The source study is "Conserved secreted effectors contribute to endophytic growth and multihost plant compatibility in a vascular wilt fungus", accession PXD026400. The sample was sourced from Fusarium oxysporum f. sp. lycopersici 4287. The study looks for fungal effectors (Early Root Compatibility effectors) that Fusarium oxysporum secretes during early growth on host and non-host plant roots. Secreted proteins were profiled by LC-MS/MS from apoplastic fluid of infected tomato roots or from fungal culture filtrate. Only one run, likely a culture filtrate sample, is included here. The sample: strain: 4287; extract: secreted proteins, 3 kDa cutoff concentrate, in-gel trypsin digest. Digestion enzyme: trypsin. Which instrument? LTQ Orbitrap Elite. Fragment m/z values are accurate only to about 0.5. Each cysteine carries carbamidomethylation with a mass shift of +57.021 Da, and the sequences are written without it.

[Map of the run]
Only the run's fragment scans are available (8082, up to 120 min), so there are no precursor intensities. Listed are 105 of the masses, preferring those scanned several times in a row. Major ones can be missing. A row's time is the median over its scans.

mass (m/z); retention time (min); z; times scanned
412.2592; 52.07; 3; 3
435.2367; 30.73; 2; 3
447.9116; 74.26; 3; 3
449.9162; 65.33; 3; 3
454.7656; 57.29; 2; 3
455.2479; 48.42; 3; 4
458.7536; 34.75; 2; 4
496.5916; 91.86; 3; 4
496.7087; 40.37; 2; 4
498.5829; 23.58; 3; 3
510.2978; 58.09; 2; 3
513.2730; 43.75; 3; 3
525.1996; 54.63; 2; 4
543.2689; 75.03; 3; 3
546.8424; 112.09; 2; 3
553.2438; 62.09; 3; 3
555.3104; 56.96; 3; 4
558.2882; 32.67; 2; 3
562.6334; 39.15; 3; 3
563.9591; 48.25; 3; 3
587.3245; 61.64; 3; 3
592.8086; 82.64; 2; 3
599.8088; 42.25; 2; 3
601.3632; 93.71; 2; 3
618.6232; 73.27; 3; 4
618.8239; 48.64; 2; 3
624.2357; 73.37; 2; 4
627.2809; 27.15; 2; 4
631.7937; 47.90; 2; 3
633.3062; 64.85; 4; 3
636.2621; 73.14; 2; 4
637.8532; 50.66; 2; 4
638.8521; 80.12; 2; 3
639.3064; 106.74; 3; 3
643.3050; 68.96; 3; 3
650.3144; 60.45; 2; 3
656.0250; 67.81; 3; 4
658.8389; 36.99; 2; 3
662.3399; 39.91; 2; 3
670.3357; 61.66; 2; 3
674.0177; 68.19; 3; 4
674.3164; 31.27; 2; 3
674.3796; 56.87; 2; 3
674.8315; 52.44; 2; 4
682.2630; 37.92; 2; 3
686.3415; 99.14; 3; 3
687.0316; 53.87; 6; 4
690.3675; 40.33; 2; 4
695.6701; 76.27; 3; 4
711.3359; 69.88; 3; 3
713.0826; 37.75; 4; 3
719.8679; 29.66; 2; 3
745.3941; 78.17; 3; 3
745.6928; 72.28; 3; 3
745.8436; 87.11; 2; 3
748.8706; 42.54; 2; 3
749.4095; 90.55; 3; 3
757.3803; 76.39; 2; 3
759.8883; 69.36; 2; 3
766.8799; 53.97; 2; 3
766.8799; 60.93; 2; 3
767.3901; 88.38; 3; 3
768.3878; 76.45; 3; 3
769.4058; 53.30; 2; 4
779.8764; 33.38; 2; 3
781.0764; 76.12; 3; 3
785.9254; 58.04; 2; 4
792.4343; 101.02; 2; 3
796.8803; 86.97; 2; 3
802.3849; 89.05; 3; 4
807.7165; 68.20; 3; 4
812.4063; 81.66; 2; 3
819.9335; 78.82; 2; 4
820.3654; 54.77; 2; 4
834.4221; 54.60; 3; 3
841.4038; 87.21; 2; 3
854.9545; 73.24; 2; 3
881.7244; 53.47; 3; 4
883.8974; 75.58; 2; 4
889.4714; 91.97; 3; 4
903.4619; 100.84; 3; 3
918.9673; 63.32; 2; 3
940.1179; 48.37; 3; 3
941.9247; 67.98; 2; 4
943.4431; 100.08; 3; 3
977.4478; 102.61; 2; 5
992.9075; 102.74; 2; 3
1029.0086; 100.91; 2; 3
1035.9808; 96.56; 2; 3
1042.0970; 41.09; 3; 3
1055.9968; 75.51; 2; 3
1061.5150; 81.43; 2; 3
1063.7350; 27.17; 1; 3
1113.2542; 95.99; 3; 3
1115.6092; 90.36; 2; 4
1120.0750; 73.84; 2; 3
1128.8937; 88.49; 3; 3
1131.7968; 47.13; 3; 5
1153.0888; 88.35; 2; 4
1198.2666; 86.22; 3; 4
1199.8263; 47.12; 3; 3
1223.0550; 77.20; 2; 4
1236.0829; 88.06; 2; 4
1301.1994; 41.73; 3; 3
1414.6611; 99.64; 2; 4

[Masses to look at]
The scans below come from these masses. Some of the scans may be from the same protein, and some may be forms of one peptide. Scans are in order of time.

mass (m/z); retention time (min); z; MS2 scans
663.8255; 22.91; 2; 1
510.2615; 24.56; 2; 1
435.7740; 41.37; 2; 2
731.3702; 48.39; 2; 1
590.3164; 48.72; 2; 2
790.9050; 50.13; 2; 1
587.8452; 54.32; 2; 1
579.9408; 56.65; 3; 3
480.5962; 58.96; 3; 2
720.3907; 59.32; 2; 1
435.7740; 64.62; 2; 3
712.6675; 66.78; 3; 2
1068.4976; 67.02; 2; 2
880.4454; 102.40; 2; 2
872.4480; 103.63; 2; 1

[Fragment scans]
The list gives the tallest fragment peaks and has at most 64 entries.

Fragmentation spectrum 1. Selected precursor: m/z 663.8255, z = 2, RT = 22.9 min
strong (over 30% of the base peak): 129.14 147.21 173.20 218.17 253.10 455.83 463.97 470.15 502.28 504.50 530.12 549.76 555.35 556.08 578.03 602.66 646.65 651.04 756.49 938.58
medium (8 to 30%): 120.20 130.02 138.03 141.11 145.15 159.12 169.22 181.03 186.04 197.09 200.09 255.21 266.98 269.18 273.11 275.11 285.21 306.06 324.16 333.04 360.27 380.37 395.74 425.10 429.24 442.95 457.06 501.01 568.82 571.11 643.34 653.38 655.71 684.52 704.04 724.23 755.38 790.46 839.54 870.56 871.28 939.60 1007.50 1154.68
Peak assignments:
147.21 → y1
218.17 → y2
470.15 → y4
684.52 → y6
755.38 → y7
870.56 → y8
1007.50 → y9
504.50 → y9(2+)
1154.68 → y10
578.03 → y10(2+)
173.20 → b2
643.34 → b6
756.49 → b7
555.35 → b10(2+)
129.14 → y1-18
839.54 → b8-18
145.15 → a2
429.24 → a4 or b8(2+)
120.20 → F immonium
First choice: TAFHDAITHDAK
Chance of being right: 0.99
Lower-ranked matches: none found
From: Peroxidase (FOXG_13788, A0A0J9VW95)

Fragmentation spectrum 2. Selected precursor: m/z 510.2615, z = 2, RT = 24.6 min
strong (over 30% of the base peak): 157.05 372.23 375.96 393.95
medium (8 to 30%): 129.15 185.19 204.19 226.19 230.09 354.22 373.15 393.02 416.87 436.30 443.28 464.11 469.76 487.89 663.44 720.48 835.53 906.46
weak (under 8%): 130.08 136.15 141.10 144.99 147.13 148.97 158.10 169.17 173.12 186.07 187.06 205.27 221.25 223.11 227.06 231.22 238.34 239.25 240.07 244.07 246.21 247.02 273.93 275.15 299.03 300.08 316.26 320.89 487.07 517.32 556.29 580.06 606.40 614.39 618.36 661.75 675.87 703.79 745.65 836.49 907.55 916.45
Peak assignments:
147.13 → y1
204.19 → y2
275.15 → y3
372.23 → y4
443.28 → y5
606.40 → y6
663.44 → y7
720.48 → y8
835.53 → y9
906.46 → y10
185.19 → b2
129.15 → y1-18
187.06 → y2-17
354.22 → y4-18
157.05 → a2
136.15 → Y immonium
373.15 → y4 M+1
836.49 → y9 M+1
907.55 → y10 M+1
First choice: LADGGYAPAGK
Chance of being right: 0.99
Lower-ranked matches: none found
From: Minor extracellular protease vpr (FOXG_14564, A0A0J9WTI6)

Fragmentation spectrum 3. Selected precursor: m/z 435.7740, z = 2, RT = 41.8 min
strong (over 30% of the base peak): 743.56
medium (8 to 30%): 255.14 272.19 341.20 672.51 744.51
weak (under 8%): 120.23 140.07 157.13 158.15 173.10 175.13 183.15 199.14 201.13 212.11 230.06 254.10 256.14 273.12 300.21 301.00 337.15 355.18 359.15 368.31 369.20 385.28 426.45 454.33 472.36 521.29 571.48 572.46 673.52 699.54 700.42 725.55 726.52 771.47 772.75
Peak assignments:
175.13 → y1
385.28 → y3
472.36 → y4
300.21 → b3
157.13 → y1-18
254.10 → y2-18
255.14 → y2-17
368.31 → y3-17
454.33 → y4-18
173.10 → a2
272.19 → y2 or a3
First choice: SLVVSIPR
Chance of being right: 0.99
Lower-ranked matches: none found
From: Thiamine thiazole synthase (BFJ68_g10906, A0A420QJE2)

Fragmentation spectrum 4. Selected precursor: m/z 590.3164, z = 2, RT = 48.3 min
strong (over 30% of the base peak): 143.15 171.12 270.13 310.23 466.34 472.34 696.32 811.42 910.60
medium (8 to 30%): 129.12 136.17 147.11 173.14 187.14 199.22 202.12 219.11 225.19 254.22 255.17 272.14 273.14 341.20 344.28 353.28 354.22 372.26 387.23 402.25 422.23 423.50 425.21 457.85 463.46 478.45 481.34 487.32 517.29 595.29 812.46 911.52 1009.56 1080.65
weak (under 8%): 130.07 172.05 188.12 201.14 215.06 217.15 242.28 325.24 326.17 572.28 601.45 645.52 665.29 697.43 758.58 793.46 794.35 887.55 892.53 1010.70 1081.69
Peak assignments:
147.11 → y1
310.23 → y2
425.21 → y3
595.29 → y5
696.32 → y6
811.42 → y7
910.60 → y8
1009.56 → y9
1080.65 → y10
171.12 → b2
270.13 → b3
129.12 → y1-18
793.46 → y7-18
892.53 → y8-18
466.34 → b5-18
143.15 → a2
242.28 → a3
341.20 → a4
136.17 → Y immonium
697.43 → y6 M+1
812.46 → y7 M+1
911.52 → y8 M+1
1010.70 → y9 M+1
1081.69 → y10 M+1
First choice: VAVVDTGIDYK
Chance of being right: 0.99
Lower-ranked matches: none found
From: Minor extracellular protease vpr (FOXG_14564, A0A0J9WTI6)

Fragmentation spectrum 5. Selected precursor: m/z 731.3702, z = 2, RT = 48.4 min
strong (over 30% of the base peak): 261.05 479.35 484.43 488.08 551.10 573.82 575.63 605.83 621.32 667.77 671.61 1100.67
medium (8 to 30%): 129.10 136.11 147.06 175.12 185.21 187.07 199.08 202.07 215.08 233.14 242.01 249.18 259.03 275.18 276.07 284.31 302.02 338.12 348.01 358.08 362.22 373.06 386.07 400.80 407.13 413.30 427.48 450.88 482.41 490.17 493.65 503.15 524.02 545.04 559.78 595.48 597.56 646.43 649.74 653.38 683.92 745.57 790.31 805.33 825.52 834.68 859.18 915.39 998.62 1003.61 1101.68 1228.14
Peak assignments:
175.12 → y1
646.43 → y6
745.57 → y7
1003.61 → y10
1100.67 → y11
551.10 → y11(2+)
261.05 → b2
362.22 → b3
233.14 → a2
First choice: YPTPGSNVATLGER
Chance of being right: 0.99
Lower-ranked matches: none found
From: 3-phytase (FOXG_00526, A0A0J9U6N3)

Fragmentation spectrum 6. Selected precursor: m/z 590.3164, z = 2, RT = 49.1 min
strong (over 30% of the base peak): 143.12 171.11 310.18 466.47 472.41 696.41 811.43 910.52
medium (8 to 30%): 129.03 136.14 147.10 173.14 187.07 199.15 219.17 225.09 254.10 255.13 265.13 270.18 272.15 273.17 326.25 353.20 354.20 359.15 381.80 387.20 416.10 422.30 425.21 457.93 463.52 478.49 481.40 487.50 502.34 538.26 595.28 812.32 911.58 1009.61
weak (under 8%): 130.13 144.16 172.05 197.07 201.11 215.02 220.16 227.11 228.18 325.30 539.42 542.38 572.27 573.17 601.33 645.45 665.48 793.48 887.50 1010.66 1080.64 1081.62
Same precursor as scan 4. The peaks in common include that scan's y2, y3, y5, y6, y7, y8, y9 and y10.
Peak assignments:
147.10 → y1
310.18 → y2
425.21 → y3
538.26 → y4
595.28 → y5
696.41 → y6
811.43 → y7
910.52 → y8
1009.61 → y9
1080.64 → y10
171.11 → b2
270.18 → b3
129.03 → y1-18
793.48 → y7-18
143.12 → a2
136.14 → Y immonium
812.32 → y7 M+1
911.58 → y8 M+1
1010.66 → y9 M+1
1081.62 → y10 M+1
First choice: VAVVDTGIDYK
Chance of being right: 0.99
Lower-ranked matches: none found
From: Minor extracellular protease vpr (FOXG_14564, A0A0J9WTI6)

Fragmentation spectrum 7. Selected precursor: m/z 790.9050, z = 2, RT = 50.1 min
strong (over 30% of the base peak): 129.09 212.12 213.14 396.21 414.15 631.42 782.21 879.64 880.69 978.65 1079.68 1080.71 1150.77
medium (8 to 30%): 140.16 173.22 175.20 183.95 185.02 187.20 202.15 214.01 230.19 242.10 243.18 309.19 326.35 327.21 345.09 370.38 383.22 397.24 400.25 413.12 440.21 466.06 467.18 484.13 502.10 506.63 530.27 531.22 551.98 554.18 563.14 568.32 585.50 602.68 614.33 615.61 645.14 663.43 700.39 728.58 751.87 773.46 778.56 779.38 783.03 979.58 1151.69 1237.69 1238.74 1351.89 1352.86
Peak assignments:
175.20 → y1
530.27 → y4
631.42 → y5
778.56 → y6
879.64 → y7
978.65 → y8
1079.68 → y9
1150.77 → y10
1237.69 → y11
1351.89 → y12
230.19 → b2
400.25 → y3-17
212.12 → b2-18
213.14 → b2-17
327.21 → b3-17
414.15 → b4-17
202.15 → a2
782.21 → precursor-18(2+)
880.69 → y7 M+1
979.58 → y8 M+1
1080.71 → y9 M+1
1151.69 → y10 M+1
1352.86 → y12 M+1
First choice: QTNSATVTFTLQNR
Chance of being right: 0.99
Lower-ranked matches: none found
From: AA1-like domain-containing protein (FOXG_11416, A0A0J9VLC7)

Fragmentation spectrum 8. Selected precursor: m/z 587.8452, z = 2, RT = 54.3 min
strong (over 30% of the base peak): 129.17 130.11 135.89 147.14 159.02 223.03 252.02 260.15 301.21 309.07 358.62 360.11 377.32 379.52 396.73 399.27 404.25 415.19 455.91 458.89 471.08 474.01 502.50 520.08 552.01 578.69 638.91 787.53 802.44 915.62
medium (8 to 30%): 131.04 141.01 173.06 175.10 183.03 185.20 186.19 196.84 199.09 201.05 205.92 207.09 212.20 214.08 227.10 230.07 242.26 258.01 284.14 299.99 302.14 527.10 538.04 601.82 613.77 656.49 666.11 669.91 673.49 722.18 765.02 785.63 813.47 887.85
Peak assignments:
147.14 → y1
502.50 → y4
301.21 → y5(2+)
787.53 → y6
915.62 → y7
673.49 → b6
802.44 → b7
129.17 → y1-18
141.01 → b2-18
656.49 → b6-17
242.26 → y2-18 or b3-18
260.15 → y2 or b3
578.69 → precursor-18(2+)
First choice: TGTKWVELLK
Chance of being right: 0.99
Lower-ranked matches: none found
From: Minor extracellular protease vpr (FOXG_14564, A0A0J9WTI6)

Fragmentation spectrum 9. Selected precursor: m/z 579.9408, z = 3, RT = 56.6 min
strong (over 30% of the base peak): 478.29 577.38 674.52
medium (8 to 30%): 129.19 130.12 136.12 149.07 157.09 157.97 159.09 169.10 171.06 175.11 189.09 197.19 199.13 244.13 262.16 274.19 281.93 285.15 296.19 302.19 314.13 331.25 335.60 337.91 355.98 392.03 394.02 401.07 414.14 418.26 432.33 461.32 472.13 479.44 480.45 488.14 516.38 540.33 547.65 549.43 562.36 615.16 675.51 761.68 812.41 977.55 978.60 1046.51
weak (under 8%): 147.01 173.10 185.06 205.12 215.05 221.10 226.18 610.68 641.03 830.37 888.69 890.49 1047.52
Peak assignments:
175.11 → y1
274.19 → y2
331.25 → y3
478.29 → y4
577.38 → y5
674.52 → y6
337.91 → y6(2+)
890.49 → y8
977.55 → y9
610.68 → y11(2+)
761.68 → y13(2+)
461.32 → y4-17
199.13 → b2-18
830.37 → b7-18
189.09 → a2
314.13 → b3-18 or y3-17
159.09 → W immonium
479.44 → y4 M+1
675.51 → y6 M+1
First choice: ESDWDKSESPVFGVR
Chance of being right: 0.99
Lower-ranked matches: none found
From: Minor extracellular protease vpr (FOXG_14564, A0A0J9WTI6)

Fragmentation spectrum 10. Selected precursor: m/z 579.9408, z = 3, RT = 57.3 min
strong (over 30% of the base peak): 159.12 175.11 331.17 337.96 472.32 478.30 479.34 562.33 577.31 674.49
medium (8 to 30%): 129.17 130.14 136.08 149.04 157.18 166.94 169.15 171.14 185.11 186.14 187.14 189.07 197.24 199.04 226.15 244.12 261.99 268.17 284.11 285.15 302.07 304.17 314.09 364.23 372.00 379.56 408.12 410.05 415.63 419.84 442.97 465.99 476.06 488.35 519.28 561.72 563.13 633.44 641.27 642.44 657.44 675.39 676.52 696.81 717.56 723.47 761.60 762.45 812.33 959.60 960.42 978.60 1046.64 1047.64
Same precursor as scan 9. Recurring here: scan 9's y1, y3, y4, y5, y6, y6(2+) and y13(2+).
Peak assignments:
175.11 → y1
331.17 → y3
478.30 → y4
577.31 → y5
674.49 → y6
337.96 → y6(2+)
761.60 → y13(2+)
199.04 → b2-18
415.63 → b7-18(2+)
189.07 → a2
304.17 → a3
314.09 → b3-18 or y3-17
159.12 → W immonium
675.39 → y6 M+1
First choice: ESDWDKSESPVFGVR
Chance of being right: 0.99
Lower-ranked matches: none found
From: Minor extracellular protease vpr (FOXG_14564, A0A0J9WTI6)

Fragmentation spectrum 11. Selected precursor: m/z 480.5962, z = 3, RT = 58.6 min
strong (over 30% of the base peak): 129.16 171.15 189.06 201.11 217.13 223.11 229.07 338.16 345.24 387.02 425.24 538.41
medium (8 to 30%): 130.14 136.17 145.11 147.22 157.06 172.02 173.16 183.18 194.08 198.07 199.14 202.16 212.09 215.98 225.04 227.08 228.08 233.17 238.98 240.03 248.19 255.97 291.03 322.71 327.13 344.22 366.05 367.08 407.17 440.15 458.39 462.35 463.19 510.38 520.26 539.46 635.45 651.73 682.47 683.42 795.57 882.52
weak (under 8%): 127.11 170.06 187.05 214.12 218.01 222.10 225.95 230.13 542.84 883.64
Peak assignments:
147.22 → y1
248.19 → y2
345.24 → y3
173.16 → y3(2+)
458.39 → y4
682.47 → y6
795.57 → y7
882.52 → y8
217.13 → b2
129.16 → y1-18
189.06 → a2
683.42 → y6 M+1
883.64 → y8 M+1
First choice: TDLDLSISHIPTK
Chance of being right: 0.99
Lower-ranked matches: none found
From: Minor extracellular protease vpr (FOXG_14564, A0A0J9WTI6)

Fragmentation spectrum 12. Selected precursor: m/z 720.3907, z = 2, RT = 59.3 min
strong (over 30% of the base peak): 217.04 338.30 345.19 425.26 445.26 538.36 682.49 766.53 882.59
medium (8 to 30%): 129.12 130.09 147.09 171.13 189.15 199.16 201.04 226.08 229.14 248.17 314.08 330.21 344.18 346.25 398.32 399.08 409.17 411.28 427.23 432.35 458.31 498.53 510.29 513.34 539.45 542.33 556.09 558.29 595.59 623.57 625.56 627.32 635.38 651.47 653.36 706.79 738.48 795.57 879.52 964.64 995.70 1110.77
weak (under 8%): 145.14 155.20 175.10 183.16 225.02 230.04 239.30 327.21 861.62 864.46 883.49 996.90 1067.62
Same neutral mass as scan 11, at another charge. Shared peaks include that scan's b2, y1, y2, y3, y4, y6, y7 and y8.
Peak assignments:
147.09 → y1
248.17 → y2
345.19 → y3
458.31 → y4
595.59 → y5
682.49 → y6
795.57 → y7
398.32 → y7(2+)
882.59 → y8
995.70 → y9
498.53 → y9(2+)
1110.77 → y10
556.09 → y10(2+)
217.04 → b2
330.21 → b3
445.26 → b4
558.29 → b5
129.12 → y1-18
327.21 → y3-18
864.46 → y8-18
199.16 → b2-18
427.23 → b4-18
627.32 → b6-18
189.15 → a2
1067.62 → a10
883.49 → y8 M+1
First choice: TDLDLSISHIPTK
Chance of being right: 0.99
Lower-ranked matches: none found
From: Minor extracellular protease vpr (FOXG_14564, A0A0J9WTI6)

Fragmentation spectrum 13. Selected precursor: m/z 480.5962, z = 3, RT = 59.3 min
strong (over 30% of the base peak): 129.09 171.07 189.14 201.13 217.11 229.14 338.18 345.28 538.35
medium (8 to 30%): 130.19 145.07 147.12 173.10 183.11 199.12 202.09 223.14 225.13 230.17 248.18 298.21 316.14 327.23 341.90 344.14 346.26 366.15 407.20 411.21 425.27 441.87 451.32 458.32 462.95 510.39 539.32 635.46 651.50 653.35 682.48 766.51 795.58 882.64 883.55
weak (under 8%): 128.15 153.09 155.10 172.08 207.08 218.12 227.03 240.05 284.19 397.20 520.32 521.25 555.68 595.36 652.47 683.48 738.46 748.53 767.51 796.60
The same precursor as scan 11. Shared peaks include that scan's y1, y2, y3, y3(2+), y4, y6, y7 and y8.
Peak assignments:
147.12 → y1
248.18 → y2
345.28 → y3
173.10 → y3(2+)
458.32 → y4
595.36 → y5
298.21 → y5(2+)
682.48 → y6
341.90 → y6(2+)
795.58 → y7
882.64 → y8
441.87 → y8(2+)
217.11 → b2
129.09 → y1-18
327.23 → y3-18
199.12 → b2-18
189.14 → a2
683.48 → y6 M+1
796.60 → y7 M+1
883.55 → y8 M+1
First choice: TDLDLSISHIPTK
Chance of being right: 0.99
Lower-ranked matches: none found
From: Minor extracellular protease vpr (FOXG_14564, A0A0J9WTI6)

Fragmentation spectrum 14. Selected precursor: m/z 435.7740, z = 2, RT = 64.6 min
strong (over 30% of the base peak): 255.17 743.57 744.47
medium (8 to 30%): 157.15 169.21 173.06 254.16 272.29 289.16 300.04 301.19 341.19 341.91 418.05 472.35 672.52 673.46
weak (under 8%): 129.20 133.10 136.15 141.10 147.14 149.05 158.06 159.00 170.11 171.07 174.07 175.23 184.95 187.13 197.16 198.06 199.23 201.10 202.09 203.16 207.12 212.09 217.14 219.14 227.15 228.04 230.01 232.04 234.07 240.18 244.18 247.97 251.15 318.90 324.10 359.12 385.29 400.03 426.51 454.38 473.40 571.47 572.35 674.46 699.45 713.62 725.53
Same precursor as scan 3, but 23 min later. The peaks in common include scan 3's b3, y1, y3 and y4.
Peak assignments:
175.23 → y1
385.29 → y3
472.35 → y4
201.10 → b2
300.04 → b3
157.15 → y1-18
254.16 → y2-18
255.17 → y2-17
454.38 → y4-18
173.06 → a2
272.29 → y2 or a3
473.40 → y4 M+1
First choice: SLVVSIPR
Chance of being right: 0.98
Lower-ranked matches: none found
From: Thiamine thiazole synthase (BFJ68_g10906, A0A420QJE2)

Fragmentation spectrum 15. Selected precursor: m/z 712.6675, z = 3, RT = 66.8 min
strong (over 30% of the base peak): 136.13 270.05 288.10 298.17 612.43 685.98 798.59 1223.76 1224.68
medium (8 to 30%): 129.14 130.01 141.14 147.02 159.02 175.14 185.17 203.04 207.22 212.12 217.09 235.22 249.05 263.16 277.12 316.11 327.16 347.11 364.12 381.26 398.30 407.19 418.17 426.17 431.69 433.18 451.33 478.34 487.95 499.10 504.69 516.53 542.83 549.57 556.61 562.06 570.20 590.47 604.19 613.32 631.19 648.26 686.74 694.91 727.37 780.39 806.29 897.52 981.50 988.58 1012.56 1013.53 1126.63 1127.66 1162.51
Peak assignments:
147.02 → y1
347.11 → y3
418.17 → y4
727.37 → y7
798.59 → y8
897.52 → y9
1012.56 → y10
1126.63 → y11
1223.76 → y12
685.98 → y13(2+)
203.04 → b2
316.11 → b3
129.14 → y1-18
780.39 → y8-18
298.17 → b3-18
175.14 → a2
288.10 → a3
612.43 → y6 or y12(2+)
136.13 → Y immonium
1127.66 → y11 M+1
1224.68 → y12 M+1
First choice: DSIYASEFPNDVADGHASLK
Chance of being right: 0.99
Lower-ranked matches: none found
From: Minor extracellular protease vpr (FOXG_14564, A0A0J9WTI6)

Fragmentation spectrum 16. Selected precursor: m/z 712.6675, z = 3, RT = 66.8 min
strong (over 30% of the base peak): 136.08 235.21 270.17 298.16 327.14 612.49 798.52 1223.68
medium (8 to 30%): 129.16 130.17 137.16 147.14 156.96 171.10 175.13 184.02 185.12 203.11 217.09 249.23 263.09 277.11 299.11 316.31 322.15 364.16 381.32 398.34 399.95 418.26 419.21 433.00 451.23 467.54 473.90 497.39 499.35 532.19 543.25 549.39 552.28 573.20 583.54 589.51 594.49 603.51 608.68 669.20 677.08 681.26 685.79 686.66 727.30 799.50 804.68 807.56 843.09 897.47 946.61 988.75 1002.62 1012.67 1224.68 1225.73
Same precursor as scan 15 and at about the same time. The peaks in common include that scan's y1, y4, y7, y8, y9, y10, y12 and y13(2+).
Peak assignments:
147.14 → y1
418.26 → y4
727.30 → y7
798.52 → y8
399.95 → y8(2+)
897.47 → y9
1012.67 → y10
1223.68 → y12
685.79 → y13(2+)
203.11 → b2
316.31 → b3
129.16 → y1-18
594.49 → y6-18
185.12 → b2-18
298.16 → b3-18
175.13 → a2
612.49 → y6 or y12(2+)
136.08 → Y immonium
799.50 → y8 M+1
1224.68 → y12 M+1
First choice: DSIYASEFPNDVADGHASLK
Chance of being right: 0.99
Lower-ranked matches: none found
From: Minor extracellular protease vpr (FOXG_14564, A0A0J9WTI6)

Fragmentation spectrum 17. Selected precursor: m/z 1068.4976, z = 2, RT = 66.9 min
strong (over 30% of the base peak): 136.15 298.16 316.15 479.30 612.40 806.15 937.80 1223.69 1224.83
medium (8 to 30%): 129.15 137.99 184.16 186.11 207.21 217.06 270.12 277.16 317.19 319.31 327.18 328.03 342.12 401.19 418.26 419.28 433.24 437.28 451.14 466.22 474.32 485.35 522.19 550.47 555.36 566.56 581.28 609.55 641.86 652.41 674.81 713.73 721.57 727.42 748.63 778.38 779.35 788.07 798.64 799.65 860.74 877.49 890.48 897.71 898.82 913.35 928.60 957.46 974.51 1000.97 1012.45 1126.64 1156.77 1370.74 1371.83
The same neutral mass as scan 15, at another charge and at about the same time. Shared peaks include that scan's b3, y4, y7, y10, y11 and y12.
Peak assignments:
418.26 → y4
555.36 → y5
612.40 → y6
727.42 → y7
1012.45 → y10
1126.64 → y11
1223.69 → y12
1370.74 → y13
316.15 → b3
479.30 → b4
550.47 → b5
913.35 → b8
129.15 → y1-18
298.16 → b3-18
136.15 → Y immonium
1371.83 → y13 M+1
First choice: DSIYASEFPNDVADGHASLK
Chance of being right: 0.99
Lower-ranked matches: none found
From: Minor extracellular protease vpr (FOXG_14564, A0A0J9WTI6)

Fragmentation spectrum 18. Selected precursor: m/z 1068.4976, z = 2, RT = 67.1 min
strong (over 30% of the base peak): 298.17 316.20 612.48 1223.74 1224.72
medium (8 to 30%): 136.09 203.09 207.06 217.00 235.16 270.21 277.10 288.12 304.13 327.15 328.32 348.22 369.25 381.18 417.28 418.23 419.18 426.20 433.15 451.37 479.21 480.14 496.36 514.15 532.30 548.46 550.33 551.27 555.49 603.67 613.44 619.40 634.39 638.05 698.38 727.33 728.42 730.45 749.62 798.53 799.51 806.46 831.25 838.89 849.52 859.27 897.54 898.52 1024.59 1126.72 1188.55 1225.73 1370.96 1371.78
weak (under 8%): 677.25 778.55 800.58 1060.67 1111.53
Same precursor as scan 17 and at about the same time. Shared peaks include scan 17's b5, y4, y5, y6, y7, y11, y12 and y13.
Peak assignments:
418.23 → y4
555.49 → y5
612.48 → y6
727.33 → y7
798.53 → y8
897.54 → y9
1126.72 → y11
1223.74 → y12
1370.96 → y13
203.09 → b2
316.20 → b3
479.21 → b4
550.33 → b5
298.17 → b3-18
532.30 → b5-18
619.40 → b6-18
288.12 → a3
451.37 → a4
136.09 → Y immonium
613.44 → y6 M+1
898.52 → y9 M+1
1224.72 → y12 M+1
First choice: DSIYASEFPNDVADGHASLK
Chance of being right: 0.99
Lower-ranked matches: none found
From: Minor extracellular protease vpr (FOXG_14564, A0A0J9WTI6)

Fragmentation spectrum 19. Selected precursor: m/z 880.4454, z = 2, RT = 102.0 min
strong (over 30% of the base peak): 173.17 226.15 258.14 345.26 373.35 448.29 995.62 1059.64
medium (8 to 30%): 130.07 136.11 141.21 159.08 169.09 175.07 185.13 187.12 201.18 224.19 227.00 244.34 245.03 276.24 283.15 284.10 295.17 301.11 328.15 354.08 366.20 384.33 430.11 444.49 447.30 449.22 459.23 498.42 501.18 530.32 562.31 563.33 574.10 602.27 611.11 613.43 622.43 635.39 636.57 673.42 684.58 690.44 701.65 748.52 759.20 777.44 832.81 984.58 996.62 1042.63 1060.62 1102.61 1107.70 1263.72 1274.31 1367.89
Peak assignments:
448.29 → y4
562.31 → y5
748.52 → y6
1059.64 → y9
530.32 → y9(2+)
1263.72 → y11
201.18 → b2
258.14 → b3
187.12 → y2-17
173.17 → a2
673.42 → a8
984.58 → a11
159.08 → W immonium
449.22 → y4 M+1
563.33 → y5 M+1
1060.62 → y9 M+1
First choice: SLGAPAGFPTLWNPM[+15.9949]GK
Chance of being right: 0.90
Lower-ranked matches: none found
From: Minor extracellular protease vpr (FOXG_14564, A0A0J9WTI6)

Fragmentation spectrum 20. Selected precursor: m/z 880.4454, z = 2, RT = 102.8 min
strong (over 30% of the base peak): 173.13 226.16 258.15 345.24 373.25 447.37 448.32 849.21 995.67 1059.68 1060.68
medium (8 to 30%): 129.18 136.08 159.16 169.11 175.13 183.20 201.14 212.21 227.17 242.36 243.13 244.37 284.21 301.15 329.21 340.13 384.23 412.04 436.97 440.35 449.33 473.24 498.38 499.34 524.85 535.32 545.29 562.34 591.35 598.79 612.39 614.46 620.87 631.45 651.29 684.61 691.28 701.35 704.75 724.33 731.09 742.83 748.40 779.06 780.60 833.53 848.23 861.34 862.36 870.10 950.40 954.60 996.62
The same precursor as scan 19. Recurring here: that scan's b2, b3, y4, y5, y6 and y9.
Peak assignments:
448.32 → y4
562.34 → y5
748.40 → y6
861.34 → y7
1059.68 → y9
201.14 → b2
258.15 → b3
329.21 → b4
701.35 → b8
129.18 → y1-18
545.29 → y5-17
183.20 → b2-18
173.13 → a2
780.60 → y15(2+) or b9-18
159.16 → W immonium
449.33 → y4 M+1
1060.68 → y9 M+1
First choice: SLGAPAGFPTLWNPM[+15.9949]GK
Chance of being right: 0.99
Lower-ranked matches: none found
From: Minor extracellular protease vpr (FOXG_14564, A0A0J9WTI6)

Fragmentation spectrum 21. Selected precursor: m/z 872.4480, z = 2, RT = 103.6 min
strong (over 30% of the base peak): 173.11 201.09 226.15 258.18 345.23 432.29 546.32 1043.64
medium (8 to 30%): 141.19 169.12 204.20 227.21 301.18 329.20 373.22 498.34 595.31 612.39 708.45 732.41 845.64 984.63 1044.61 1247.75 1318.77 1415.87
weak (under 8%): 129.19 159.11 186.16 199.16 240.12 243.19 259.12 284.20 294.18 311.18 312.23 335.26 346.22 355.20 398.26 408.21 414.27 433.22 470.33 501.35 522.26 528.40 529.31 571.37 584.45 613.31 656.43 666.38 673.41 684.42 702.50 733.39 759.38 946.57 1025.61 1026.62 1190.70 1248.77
Compared with scan 19, this peptide measures about 15.99 Da lighter. Recurring here: that scan's b2 and b3. Shifted by that mass, divided by the ion's charge: that scan's y4 to 432.29, y5 to 546.32, y6 to 732.41, y9 to 1043.64, y9(2+) to 522.26.
Peak assignments:
204.20 → y2
335.26 → y3
432.29 → y4
546.32 → y5
732.41 → y6
845.64 → y7
946.57 → y8
1043.64 → y9
522.26 → y9(2+)
1190.70 → y10
1247.75 → y11
1318.77 → y12
1415.87 → y13
708.45 → y13(2+)
201.09 → b2
258.18 → b3
329.20 → b4
129.19 → y1-18
186.16 → y2-18
414.27 → y4-18
528.40 → y5-18
529.31 → y5-17
1025.61 → y9-18
1026.62 → y9-17
240.12 → b3-18
311.18 → b4-18
312.23 → b4-17
408.21 → b5-18
684.42 → b8-17
173.11 → a2
301.18 → a4
398.26 → a5
673.41 → a8
984.63 → a11
159.11 → W immonium
433.22 → y4 M+1
733.39 → y6 M+1
1044.61 → y9 M+1
1248.77 → y11 M+1
First choice: SLGAPAGFPTLWNPMGK
Chance of being right: 0.99
Lower-ranked matches: none found
From: Minor extracellular protease vpr (FOXG_14564, A0A0J9WTI6)

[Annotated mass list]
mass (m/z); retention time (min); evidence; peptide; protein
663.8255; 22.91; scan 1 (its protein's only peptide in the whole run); TAFHDAITHDAK; Peroxidase (A0A0J9VW95) (rests on one peptide)
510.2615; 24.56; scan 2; LADGGYAPAGK; Minor extracellular protease vpr (A0A0J9WTI6)
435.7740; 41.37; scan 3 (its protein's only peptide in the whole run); SLVVSIPR; Thiamine thiazole synthase (A0A420QJE2) (rests on one peptide)
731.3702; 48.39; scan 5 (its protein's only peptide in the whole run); YPTPGSNVATLGER; 3-phytase (A0A0J9U6N3) (rests on one peptide)
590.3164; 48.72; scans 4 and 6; VAVVDTGIDYK; Minor extracellular protease vpr (A0A0J9WTI6)
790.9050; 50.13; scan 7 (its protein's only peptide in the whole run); QTNSATVTFTLQNR; AA1-like domain-containing protein (A0A0J9VLC7) (rests on one peptide)
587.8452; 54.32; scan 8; TGTKWVELLK; Minor extracellular protease vpr (A0A0J9WTI6)
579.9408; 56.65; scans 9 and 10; ESDWDKSESPVFGVR; Minor extracellular protease vpr (A0A0J9WTI6)
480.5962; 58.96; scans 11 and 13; TDLDLSISHIPTK; Minor extracellular protease vpr (A0A0J9WTI6)
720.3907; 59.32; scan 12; TDLDLSISHIPTK; Minor extracellular protease vpr (A0A0J9WTI6)
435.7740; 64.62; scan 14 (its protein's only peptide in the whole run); SLVVSIPR; Thiamine thiazole synthase (A0A420QJE2) (rests on one peptide)
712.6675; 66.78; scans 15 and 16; DSIYASEFPNDVADGHASLK; Minor extracellular protease vpr (A0A0J9WTI6)
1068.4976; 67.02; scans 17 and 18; DSIYASEFPNDVADGHASLK; Minor extracellular protease vpr (A0A0J9WTI6)
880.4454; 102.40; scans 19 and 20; SLGAPAGFPTLWNPM[+15.9949]GK; Minor extracellular protease vpr (A0A0J9WTI6)
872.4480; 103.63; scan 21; SLGAPAGFPTLWNPMGK; Minor extracellular protease vpr (A0A0J9WTI6)

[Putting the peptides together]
- Scans 2, 4, 6, 8, 9, 10, 11, 12, 13, 15, 16, 17, 18, 19, 20 and 21: 7 peptides of Minor extracellular protease vpr (FOXG_14564, A0A0J9WTI6). These scans cover residues 155-165, 451-460, 632-644, 652-671, 804-820, 829-839 and 856-870 of its 872 residues.